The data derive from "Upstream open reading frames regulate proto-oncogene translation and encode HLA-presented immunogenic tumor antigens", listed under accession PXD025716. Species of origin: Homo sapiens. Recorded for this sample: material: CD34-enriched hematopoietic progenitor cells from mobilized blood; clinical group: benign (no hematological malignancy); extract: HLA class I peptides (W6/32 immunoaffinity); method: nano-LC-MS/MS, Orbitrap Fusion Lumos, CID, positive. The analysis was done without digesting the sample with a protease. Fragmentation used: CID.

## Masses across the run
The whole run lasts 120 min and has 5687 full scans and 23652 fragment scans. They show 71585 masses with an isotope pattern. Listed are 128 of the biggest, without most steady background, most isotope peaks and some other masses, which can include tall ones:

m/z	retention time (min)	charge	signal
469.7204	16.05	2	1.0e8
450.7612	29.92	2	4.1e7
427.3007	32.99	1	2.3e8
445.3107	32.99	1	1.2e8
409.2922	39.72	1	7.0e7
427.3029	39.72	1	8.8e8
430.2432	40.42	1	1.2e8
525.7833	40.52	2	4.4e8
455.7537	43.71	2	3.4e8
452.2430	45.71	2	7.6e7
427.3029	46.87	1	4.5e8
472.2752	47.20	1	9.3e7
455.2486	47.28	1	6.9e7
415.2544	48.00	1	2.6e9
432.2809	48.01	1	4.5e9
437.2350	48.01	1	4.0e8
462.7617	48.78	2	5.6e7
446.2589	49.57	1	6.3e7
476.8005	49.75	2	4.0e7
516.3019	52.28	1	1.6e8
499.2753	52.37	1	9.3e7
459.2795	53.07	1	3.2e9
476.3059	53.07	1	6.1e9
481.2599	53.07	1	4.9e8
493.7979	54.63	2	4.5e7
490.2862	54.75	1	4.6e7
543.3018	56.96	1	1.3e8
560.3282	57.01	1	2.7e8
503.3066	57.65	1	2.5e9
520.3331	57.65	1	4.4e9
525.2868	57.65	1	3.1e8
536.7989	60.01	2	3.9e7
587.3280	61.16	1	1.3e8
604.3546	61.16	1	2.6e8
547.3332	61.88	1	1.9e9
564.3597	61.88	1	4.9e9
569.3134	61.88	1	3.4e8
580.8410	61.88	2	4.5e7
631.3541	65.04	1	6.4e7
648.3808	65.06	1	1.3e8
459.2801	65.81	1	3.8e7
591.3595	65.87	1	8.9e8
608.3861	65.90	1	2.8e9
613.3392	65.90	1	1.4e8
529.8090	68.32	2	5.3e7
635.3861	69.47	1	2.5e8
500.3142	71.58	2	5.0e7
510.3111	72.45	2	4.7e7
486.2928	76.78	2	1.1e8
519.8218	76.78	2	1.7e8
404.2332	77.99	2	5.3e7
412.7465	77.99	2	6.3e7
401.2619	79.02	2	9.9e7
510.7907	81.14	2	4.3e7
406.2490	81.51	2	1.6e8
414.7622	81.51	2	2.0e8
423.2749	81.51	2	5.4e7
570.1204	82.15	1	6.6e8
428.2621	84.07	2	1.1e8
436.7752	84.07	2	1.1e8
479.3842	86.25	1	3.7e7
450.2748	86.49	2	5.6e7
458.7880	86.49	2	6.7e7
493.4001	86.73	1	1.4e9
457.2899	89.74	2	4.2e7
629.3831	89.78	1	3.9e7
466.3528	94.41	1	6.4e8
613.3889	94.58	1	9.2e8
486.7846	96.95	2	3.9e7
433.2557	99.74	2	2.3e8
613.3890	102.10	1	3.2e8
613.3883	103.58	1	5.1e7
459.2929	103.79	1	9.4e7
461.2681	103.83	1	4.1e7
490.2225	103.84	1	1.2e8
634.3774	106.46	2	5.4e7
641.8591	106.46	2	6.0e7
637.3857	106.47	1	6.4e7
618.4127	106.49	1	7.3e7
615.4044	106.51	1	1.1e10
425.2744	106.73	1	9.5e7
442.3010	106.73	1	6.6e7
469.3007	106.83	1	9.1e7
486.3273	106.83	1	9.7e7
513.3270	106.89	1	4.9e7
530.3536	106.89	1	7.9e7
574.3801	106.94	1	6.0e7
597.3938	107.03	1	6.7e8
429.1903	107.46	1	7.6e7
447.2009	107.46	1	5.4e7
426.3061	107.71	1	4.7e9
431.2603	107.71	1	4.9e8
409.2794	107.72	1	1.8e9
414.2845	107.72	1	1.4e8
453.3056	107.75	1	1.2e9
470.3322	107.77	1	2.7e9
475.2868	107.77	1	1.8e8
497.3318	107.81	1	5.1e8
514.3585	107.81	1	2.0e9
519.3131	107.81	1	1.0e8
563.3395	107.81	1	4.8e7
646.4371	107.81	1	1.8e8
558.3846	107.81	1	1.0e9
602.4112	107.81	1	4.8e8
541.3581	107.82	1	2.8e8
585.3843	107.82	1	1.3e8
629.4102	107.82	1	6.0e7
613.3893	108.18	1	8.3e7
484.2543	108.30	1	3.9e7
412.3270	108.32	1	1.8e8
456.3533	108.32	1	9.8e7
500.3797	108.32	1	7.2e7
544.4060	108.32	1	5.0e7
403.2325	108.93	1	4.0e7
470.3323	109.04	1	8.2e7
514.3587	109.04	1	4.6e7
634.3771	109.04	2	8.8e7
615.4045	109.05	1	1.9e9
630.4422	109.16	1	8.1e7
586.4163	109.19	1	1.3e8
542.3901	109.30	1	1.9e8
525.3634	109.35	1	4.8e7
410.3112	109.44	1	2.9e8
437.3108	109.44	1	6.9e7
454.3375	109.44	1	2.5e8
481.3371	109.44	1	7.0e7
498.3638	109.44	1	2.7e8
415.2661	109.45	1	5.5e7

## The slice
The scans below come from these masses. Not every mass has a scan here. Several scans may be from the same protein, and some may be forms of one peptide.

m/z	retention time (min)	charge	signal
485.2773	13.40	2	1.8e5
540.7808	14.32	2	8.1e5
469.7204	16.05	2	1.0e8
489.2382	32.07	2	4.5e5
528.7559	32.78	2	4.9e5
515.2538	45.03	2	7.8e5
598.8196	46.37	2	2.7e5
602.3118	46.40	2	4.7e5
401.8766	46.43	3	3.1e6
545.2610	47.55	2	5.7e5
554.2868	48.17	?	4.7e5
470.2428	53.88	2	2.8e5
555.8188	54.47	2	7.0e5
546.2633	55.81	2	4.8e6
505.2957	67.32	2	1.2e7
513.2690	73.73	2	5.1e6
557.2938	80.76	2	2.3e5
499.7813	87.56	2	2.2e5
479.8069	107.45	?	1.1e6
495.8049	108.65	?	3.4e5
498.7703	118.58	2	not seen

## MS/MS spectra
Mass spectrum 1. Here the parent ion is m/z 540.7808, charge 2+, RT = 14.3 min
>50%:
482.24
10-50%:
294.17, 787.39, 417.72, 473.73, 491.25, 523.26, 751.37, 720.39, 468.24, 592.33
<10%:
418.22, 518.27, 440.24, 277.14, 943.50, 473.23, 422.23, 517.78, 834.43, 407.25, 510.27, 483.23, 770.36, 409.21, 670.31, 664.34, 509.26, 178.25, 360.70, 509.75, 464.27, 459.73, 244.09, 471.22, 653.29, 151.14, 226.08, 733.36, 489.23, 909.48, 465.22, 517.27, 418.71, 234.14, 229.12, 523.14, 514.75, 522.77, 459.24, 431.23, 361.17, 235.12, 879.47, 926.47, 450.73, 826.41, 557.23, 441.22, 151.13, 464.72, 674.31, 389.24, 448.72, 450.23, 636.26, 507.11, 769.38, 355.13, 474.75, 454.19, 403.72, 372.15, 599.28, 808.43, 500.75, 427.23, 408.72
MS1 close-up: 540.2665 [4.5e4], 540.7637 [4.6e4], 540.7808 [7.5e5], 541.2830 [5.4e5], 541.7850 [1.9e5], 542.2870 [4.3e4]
Ion assignments: y_3 = 361.17, y_4 = 489.23, y_6 = 674.31, y_7 = 787.39, y_8 = 943.50, b_2 = 294.17, b_3 = 407.25, b_4 = 464.27, b_5 = 592.33, b_6 = 720.39, b_6++ = 360.70, b_7 = 834.43, b_7++ = 417.72, b_8++ = 482.24, y_2-H2O = 229.12, y_4-H2O = 471.22, y_5-H2O = 599.28, y_7-H2O = 769.38, y_7-NH3 = 770.36, y_8-NH3 = 926.47, b_2-NH3 = 277.14, b_3-H2O = 389.24, b_7-H2O++ = 408.72, b_7-NH3++ = 409.21, b_8-H2O++ = 473.23, b_8-NH3++ = 473.73, int NE-H2O = 226.08, int NE = 244.09, int QNE = 372.15, int IGQQ = 427.23
Candidate peptides:
1. HRIGQQNEV	near certain
Source protein: SWI/SNF-related matrix-associated actin-dependent regulator of chromatin subfamily A member 2 (SMARCA2, P51531) (or a close relative)

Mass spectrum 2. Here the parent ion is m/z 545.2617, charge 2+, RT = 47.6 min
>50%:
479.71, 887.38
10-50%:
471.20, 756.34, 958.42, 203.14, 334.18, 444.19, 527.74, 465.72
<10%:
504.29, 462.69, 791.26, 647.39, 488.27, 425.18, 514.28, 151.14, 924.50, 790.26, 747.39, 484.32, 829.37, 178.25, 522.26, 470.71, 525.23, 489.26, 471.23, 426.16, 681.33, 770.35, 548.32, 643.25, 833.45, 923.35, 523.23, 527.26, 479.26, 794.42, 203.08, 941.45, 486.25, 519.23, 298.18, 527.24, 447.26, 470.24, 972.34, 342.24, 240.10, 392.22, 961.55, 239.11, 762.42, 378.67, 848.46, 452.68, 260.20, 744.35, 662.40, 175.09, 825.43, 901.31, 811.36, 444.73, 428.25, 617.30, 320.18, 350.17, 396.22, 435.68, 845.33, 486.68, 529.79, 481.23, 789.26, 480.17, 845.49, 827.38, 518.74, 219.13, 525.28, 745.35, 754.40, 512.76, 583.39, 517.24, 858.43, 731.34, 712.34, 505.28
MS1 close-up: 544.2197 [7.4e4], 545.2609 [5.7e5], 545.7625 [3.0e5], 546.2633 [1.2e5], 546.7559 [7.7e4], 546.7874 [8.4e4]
Ion assignments: y_2 = 203.14, y_3 = 334.18, y_4 = 447.26, b_5 = 643.25, b_6 = 756.34, b_6++ = 378.67, b_7 = 887.38, b_7++ = 444.19, b_8 = 958.42, b_8++ = 479.71, b_7-NH3++ = 435.68, b_8-H2O++ = 470.71, b_8-NH3++ = 471.20, int MA-CO = 175.09, int MA = 203.08
Candidate peptides:
1. NHYNNIMAL	near certain
Source protein: DNA damage-binding protein 1 (DDB1, Q16531)
Looks chimeric with: QQADVRLM[Oxidation]L (2+), giving y_3 = 392.22, y_4 = 548.32, y_5 = 647.39, y_6 = 762.42, y_7 = 833.45

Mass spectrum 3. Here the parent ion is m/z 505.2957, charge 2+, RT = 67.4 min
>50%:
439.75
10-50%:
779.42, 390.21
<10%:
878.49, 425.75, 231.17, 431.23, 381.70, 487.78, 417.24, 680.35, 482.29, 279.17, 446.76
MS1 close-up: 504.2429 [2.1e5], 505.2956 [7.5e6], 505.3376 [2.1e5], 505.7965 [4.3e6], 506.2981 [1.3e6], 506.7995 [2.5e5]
Ion assignments: y_2 = 231.17, b_6 = 680.35, b_7 = 779.42, b_7++ = 390.21, b_8 = 878.49, b_8++ = 439.75, b_7-NH3++ = 381.70, b_8-NH3++ = 431.23
Candidate peptides:
1. AHFPINVVI	very likely
Source protein: Large ribosomal subunit protein uL6 (RPL9, P32969)

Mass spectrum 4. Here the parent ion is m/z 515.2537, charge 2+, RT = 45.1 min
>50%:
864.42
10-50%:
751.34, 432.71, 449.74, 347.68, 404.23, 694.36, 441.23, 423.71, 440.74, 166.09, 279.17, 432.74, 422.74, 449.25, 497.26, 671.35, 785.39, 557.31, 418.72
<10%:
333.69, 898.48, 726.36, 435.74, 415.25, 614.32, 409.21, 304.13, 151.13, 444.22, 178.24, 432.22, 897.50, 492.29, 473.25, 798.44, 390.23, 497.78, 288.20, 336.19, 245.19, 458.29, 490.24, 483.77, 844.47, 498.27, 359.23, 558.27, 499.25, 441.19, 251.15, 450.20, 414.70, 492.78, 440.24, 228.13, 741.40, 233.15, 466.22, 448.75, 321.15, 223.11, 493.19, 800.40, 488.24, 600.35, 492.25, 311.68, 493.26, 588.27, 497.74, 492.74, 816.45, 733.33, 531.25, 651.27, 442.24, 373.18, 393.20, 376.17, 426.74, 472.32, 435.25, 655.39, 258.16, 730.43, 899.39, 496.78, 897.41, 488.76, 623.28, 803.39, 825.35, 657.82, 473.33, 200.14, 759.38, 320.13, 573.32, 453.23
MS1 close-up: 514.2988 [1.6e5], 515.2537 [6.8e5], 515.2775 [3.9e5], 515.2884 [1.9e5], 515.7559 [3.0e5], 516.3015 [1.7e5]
Ion assignments: y_1 = 166.09, y_2 = 279.17, b_2 = 258.16, b_4 = 444.22, b_5 = 531.25, b_6 = 588.27, b_7 = 751.34, b_7++ = 376.17, b_8 = 864.42, b_8++ = 432.71, b_7-H2O = 733.33, b_8-H2O++ = 423.71
Candidate peptides:
1. TRADSGYLF	near certain
Source protein: Transmembrane protein 201 (TMEM201, Q5SNT2)

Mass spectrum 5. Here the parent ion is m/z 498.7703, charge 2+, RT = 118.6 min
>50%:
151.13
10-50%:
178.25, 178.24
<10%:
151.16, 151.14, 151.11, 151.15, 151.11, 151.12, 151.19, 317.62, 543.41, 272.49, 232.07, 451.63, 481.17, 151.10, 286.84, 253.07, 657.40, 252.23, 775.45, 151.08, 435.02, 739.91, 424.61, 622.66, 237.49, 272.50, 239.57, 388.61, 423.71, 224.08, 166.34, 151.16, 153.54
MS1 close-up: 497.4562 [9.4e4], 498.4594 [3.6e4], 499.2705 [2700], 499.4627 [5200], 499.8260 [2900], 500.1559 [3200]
Ion assignments: none
Candidate peptides: none found

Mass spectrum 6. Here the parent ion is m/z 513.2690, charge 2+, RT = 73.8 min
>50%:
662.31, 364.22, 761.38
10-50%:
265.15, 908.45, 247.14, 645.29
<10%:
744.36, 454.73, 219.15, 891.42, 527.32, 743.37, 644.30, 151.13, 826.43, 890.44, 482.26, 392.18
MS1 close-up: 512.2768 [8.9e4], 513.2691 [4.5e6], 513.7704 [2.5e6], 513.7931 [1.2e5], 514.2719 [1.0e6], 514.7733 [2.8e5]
Ion assignments: y_2 = 265.15, y_3 = 364.22, b_3 = 392.18, b_6 = 662.31, b_7 = 761.38, b_8 = 908.45, y_2-H2O = 247.14, b_6-H2O = 644.30, b_6-NH3 = 645.29, b_7-H2O = 743.37, b_7-NH3 = 744.36, b_8-H2O = 890.44, b_8-NH3 = 891.42
Candidate peptides:
1. YLDNGVVFV	near certain
Source protein: DNA damage-binding protein 1 (DDB1, Q16531)

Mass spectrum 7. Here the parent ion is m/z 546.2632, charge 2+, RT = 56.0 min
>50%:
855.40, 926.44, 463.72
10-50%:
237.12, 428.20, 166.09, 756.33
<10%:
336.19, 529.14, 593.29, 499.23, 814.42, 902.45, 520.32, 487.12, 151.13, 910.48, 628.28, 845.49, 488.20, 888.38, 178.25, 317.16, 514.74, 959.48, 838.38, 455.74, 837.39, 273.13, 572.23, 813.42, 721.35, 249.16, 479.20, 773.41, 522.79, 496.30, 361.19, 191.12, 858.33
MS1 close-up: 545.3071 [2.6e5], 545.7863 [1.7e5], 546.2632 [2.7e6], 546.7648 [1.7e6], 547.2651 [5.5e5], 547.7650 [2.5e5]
Ion assignments: y_1 = 166.09, y_2 = 237.12, y_3 = 336.19, y_6 = 593.29, y_7 = 721.35, b_5 = 499.23, b_6 = 628.28, b_8 = 756.33, b_9 = 855.40, b_10 = 926.44, b_9-H2O = 837.39, b_9-NH3 = 838.38
Candidate peptides:
1. MPAAQEGAVAF	near certain
Source protein: Tapasin (TAPBP, O15533)

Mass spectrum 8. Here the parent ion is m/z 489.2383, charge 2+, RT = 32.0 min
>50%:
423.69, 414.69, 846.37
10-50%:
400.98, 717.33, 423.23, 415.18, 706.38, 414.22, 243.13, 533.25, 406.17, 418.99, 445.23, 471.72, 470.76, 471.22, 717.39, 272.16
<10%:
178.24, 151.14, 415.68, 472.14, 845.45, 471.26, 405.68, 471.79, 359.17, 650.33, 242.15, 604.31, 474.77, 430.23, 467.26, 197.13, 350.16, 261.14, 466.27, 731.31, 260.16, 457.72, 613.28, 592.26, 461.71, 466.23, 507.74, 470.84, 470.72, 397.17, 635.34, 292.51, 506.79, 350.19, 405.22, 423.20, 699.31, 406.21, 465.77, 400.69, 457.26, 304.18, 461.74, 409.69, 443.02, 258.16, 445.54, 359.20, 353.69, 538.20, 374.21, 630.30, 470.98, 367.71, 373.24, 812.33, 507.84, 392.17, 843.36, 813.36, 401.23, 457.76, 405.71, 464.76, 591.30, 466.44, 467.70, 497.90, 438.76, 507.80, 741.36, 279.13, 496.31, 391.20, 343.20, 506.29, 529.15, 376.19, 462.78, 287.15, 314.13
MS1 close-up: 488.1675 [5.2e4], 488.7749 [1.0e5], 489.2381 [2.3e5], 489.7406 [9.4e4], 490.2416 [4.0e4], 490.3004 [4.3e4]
Ion assignments: y_2 = 261.14, y_4 = 445.23, b_2 = 304.18, b_4 = 533.25, b_5 = 630.30, b_6 = 717.33, b_6++ = 359.17, b_7 = 846.37, b_7++ = 423.69, y_2-H2O = 243.13, b_2-NH3 = 287.15, b_6-H2O = 699.31, b_6-H2O++ = 350.16, b_7-H2O++ = 414.69, int PSE = 314.13
Candidate peptides:
1. FRDNPSEL	near certain
Source protein: Actin-related protein 6 (ACTR6, Q9GZN1)

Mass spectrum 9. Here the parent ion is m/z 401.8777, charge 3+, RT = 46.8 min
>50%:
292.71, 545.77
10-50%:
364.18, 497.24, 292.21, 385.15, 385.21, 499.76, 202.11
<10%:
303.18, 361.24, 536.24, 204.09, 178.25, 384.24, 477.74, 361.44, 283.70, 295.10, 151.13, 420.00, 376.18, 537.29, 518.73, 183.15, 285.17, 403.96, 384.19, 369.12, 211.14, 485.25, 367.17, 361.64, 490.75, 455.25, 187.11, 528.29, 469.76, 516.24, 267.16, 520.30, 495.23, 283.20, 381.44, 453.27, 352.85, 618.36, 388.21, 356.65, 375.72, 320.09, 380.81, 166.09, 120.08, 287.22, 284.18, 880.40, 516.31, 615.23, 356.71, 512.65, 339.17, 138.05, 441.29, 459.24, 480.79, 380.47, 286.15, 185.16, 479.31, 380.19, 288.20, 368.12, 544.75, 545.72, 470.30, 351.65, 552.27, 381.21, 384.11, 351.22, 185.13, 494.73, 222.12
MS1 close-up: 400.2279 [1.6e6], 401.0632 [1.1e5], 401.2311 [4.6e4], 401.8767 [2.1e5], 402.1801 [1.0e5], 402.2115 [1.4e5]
Ion assignments: y_1 = 166.09, y_3 = 485.25, y_5++ = 376.18, y_6 = 880.40, y_7++ = 497.24, y_8++ = 545.77, y_8+++ = 364.18, b_2 = 211.14, b_4 = 453.27, y_5-H2O++ = 367.17, a_2 = 183.15, immonium F = 120.08
Candidate peptides:
1. LPLEEHYRF	near certain
Source protein: EH domain-containing protein 1 (EHD1, Q9H4M9) (or a close relative)

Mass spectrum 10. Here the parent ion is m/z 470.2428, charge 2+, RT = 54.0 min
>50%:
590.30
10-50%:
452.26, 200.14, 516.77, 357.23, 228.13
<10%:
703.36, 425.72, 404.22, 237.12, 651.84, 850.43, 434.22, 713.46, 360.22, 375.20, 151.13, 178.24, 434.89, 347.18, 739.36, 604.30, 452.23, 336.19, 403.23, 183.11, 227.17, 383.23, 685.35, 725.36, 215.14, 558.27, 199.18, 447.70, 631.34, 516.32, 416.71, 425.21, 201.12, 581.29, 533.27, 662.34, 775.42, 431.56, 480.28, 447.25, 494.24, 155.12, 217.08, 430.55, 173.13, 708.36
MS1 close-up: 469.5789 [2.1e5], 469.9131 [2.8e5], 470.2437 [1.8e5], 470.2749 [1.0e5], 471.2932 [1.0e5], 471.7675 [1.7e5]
Ion assignments: y_2 = 237.12, y_3 = 336.19, y_7 = 739.36, b_2 = 201.12, b_6 = 604.30, b_7 = 703.36, b_8 = 850.43, y_5-H2O = 533.27, b_2-H2O = 183.11, b_7-H2O = 685.35, a_2 = 173.13
Candidate peptides:
1. SLSTTNVFA	very likely
Source protein: DNA damage-binding protein 1 (DDB1, Q16531)

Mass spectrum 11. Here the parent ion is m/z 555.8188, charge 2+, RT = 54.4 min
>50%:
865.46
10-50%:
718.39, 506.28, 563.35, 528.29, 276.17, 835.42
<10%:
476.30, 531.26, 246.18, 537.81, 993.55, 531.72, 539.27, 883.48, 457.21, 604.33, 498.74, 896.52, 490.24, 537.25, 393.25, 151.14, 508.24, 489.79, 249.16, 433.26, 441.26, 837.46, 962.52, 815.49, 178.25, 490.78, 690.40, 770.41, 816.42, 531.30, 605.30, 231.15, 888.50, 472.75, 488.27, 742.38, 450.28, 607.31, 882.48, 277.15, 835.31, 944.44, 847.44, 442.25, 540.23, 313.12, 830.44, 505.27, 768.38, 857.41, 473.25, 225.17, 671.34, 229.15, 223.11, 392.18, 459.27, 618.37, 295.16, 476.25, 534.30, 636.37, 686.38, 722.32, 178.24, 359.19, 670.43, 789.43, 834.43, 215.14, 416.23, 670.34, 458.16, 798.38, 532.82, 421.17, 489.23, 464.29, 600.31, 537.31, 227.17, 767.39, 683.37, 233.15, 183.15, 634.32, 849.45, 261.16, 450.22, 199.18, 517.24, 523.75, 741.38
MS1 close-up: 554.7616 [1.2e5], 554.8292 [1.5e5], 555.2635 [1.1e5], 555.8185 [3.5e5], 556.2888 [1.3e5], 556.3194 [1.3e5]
Ion assignments: y_2 = 246.18, y_3 = 393.25, y_5 = 563.35, b_3 = 433.26, b_5 = 605.30, b_6 = 718.39, b_7 = 865.46, b_8 = 993.55, y_2-NH3 = 229.15, b_3-NH3 = 416.23, b_4-NH3 = 531.26, b_7-H2O = 847.44, b_8-H2O++ = 488.27, a_6 = 690.40, a_7 = 837.46, int LF = 261.16, int FK = 276.17
Candidate peptides:
1. RLYDGLFKV	near certain
Source protein: DNA damage-binding protein 1 (DDB1, Q16531)
Looks chimeric with: LYDLVTEKM (2+), giving b_2 = 277.15, b_3 = 392.18, b_4 = 505.27, y_4 = 508.24, b_5 = 604.33, y_5 = 607.31, b_7 = 834.43, y_7 = 835.42, b_8 = 962.52

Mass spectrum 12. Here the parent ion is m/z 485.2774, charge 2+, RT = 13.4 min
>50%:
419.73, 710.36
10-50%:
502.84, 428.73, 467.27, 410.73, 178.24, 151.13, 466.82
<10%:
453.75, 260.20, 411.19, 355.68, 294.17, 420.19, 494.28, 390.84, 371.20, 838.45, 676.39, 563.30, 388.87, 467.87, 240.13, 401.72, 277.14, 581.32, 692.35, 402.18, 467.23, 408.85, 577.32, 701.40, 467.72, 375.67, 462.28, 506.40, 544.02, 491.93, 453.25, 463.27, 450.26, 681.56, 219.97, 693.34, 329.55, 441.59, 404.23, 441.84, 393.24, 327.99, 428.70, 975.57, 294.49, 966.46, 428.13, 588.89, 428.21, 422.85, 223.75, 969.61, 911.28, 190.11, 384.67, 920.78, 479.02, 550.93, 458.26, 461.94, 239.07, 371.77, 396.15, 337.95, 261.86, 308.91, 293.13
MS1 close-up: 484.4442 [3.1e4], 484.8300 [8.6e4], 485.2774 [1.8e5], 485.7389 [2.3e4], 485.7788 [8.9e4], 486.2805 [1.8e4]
Ion assignments: y_2 = 260.20, y_5 = 577.32, y_6 = 676.39, b_2 = 294.17, b_3 = 393.24, b_4 = 494.28, b_5 = 581.32, b_6 = 710.36, b_6++ = 355.68, b_7 = 838.45, b_7++ = 419.73, y_4-H2O = 458.26, b_2-NH3 = 277.14, b_5-H2O = 563.30, b_6-H2O = 692.35, b_6-NH3 = 693.34, b_7-H2O++ = 410.73
Candidate peptides:
1. HRVTSEKL	near certain
Source protein: Protein FMC1 homolog (FMC1, Q96HJ9)

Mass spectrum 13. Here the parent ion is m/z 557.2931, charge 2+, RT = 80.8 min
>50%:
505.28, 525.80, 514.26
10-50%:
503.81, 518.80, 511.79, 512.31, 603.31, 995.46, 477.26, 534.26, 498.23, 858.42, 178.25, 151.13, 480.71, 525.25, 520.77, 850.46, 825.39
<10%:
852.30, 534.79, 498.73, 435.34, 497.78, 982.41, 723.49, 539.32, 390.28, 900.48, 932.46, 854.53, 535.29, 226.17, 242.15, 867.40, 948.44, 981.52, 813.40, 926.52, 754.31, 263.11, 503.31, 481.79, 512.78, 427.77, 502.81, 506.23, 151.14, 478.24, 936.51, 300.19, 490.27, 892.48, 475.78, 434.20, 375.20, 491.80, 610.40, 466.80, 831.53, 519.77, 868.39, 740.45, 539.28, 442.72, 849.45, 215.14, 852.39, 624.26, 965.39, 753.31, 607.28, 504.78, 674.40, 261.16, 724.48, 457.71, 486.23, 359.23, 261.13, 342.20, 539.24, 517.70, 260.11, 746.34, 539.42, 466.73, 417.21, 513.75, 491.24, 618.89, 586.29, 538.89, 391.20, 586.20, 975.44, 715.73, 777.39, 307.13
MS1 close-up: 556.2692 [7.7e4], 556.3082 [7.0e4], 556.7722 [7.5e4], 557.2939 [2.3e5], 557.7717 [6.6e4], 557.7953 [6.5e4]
Ion assignments: none
Candidate peptides: unassigned

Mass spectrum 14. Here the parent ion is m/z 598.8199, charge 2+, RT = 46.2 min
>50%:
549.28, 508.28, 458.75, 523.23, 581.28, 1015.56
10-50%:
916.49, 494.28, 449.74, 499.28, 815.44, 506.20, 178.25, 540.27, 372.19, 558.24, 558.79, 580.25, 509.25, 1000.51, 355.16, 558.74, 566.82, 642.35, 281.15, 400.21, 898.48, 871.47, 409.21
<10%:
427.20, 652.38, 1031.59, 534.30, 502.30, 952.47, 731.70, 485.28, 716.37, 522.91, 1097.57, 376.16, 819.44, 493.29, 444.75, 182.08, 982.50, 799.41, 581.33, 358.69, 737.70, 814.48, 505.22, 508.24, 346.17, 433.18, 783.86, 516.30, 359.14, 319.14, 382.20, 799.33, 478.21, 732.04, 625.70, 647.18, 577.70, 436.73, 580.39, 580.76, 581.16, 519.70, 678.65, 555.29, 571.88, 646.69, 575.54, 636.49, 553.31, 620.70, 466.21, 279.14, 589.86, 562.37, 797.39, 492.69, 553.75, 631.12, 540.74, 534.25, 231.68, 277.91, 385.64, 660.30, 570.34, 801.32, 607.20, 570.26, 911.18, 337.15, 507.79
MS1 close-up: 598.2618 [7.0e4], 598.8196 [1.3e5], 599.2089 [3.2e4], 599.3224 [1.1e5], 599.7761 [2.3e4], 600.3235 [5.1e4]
Ion assignments: y_1 = 182.08, y_2 = 281.15, y_3 = 382.20, y_7 = 871.47, y_8 = 1000.51, y_9 = 1097.57, y_9++ = 549.28, b_6 = 652.38, b_7 = 815.44, b_8 = 916.49, b_8++ = 458.75, b_9 = 1015.56, b_9++ = 508.28, y_8-H2O = 982.50, b_8-H2O = 898.48, b_8-H2O++ = 449.74, b_9-H2O++ = 499.28, int RIYT = 534.30, int PEGRI = 553.31, int PEGRIY = 716.37
Candidate peptides:
1. VPEGRIYTVY	near certain
Source protein: tRNA (32-2'-O)-methyltransferase regulator THADA (THADA, Q6YHU6)

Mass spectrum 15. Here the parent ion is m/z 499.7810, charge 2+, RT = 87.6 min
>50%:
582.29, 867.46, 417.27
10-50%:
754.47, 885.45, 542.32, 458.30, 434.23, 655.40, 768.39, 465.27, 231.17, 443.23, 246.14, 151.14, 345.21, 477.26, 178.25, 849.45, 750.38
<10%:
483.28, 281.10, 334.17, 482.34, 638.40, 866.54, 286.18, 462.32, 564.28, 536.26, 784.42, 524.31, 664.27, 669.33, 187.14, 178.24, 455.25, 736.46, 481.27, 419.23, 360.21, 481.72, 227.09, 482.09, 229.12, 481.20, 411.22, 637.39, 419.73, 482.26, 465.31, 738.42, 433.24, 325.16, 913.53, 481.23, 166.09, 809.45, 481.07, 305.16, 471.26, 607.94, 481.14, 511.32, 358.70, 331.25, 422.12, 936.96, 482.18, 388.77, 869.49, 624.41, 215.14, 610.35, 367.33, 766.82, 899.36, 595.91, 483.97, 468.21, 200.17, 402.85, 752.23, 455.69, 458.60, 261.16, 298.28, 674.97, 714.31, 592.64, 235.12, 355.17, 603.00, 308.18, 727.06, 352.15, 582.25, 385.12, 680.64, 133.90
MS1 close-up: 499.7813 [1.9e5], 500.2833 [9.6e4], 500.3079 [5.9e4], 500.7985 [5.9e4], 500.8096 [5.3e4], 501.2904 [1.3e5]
Ion assignments: y_2 = 231.17, y_4 = 417.27, y_7 = 784.42, b_2 = 215.14, b_4 = 419.23, b_5 = 582.29, b_6 = 669.33, b_7 = 768.39, b_8 = 867.46, b_5-H2O = 564.28, b_7-H2O = 750.38, b_8-H2O = 849.45, a_2 = 187.14, int SVV = 286.18
Candidate peptides:
1. TLFGYSVVL	near certain
Source protein: Integrin alpha-4 (ITGA4, P13612)

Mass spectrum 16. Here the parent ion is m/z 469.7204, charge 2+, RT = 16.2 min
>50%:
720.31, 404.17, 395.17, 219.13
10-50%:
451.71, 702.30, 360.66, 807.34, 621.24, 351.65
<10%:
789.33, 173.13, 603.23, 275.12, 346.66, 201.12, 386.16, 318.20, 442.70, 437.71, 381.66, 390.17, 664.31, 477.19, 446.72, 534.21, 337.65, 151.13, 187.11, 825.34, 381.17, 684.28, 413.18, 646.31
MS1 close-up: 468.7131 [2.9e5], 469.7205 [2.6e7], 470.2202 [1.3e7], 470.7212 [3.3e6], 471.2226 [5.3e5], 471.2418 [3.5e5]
Ion assignments: y_2 = 219.13, y_3 = 318.20, y_7 = 664.31, b_2 = 275.12, b_4 = 477.19, b_5 = 534.21, b_6 = 621.24, b_7 = 720.31, b_7++ = 360.66, b_8 = 807.34, b_8++ = 404.17, y_2-H2O = 201.12, y_7-H2O = 646.31, b_6-H2O = 603.23, b_7-H2O = 702.30, b_7-H2O++ = 351.65, b_8-H2O = 789.33, b_8-H2O++ = 395.17, int SV = 187.11
Candidate peptides:
1. HHSDGSVSL	near certain
Source protein: Tapasin (TAPBP, O15533)

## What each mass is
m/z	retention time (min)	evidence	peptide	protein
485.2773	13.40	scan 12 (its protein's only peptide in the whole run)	HRVTSEKL	FMC1 (rests on one peptide)
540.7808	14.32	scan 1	HRIGQQNEV	SMARCA2 (or a close relative)
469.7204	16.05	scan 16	HHSDGSVSL	TAPBP
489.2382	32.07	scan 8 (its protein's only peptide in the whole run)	FRDNPSEL	ACTR6 (rests on one peptide)
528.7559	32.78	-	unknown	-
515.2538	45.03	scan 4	TRADSGYLF	TMEM201
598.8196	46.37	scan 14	VPEGRIYTVY	THADA
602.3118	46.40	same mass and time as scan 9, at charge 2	LPLEEHYRF	EHD1 (or a close relative)
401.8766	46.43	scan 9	LPLEEHYRF	EHD1 (or a close relative)
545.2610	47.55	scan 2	NHYNNIMAL	DDB1
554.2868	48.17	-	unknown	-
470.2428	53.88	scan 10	SLSTTNVFA	DDB1
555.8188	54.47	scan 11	RLYDGLFKV	DDB1
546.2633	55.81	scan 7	MPAAQEGAVAF	TAPBP
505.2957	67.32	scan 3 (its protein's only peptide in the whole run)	AHFPINVVI	RPL9 (rests on one peptide)
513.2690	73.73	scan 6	YLDNGVVFV	DDB1
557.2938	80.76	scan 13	unknown	-
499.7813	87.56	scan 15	TLFGYSVVL	ITGA4
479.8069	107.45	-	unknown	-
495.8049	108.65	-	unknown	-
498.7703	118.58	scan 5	unknown	-

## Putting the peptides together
- Scans 2, 6, 10 and 11: 4 peptides of DNA damage-binding protein 1 (DDB1, Q16531). These scans cover residues 134-142, 316-324, 643-651 and 904-912 of its 1140 residues.
- Scans 7 and 16: 2 peptides of Tapasin (TAPBP, O15533). These scans cover residues 228-238 and 354-362 of its 448 residues.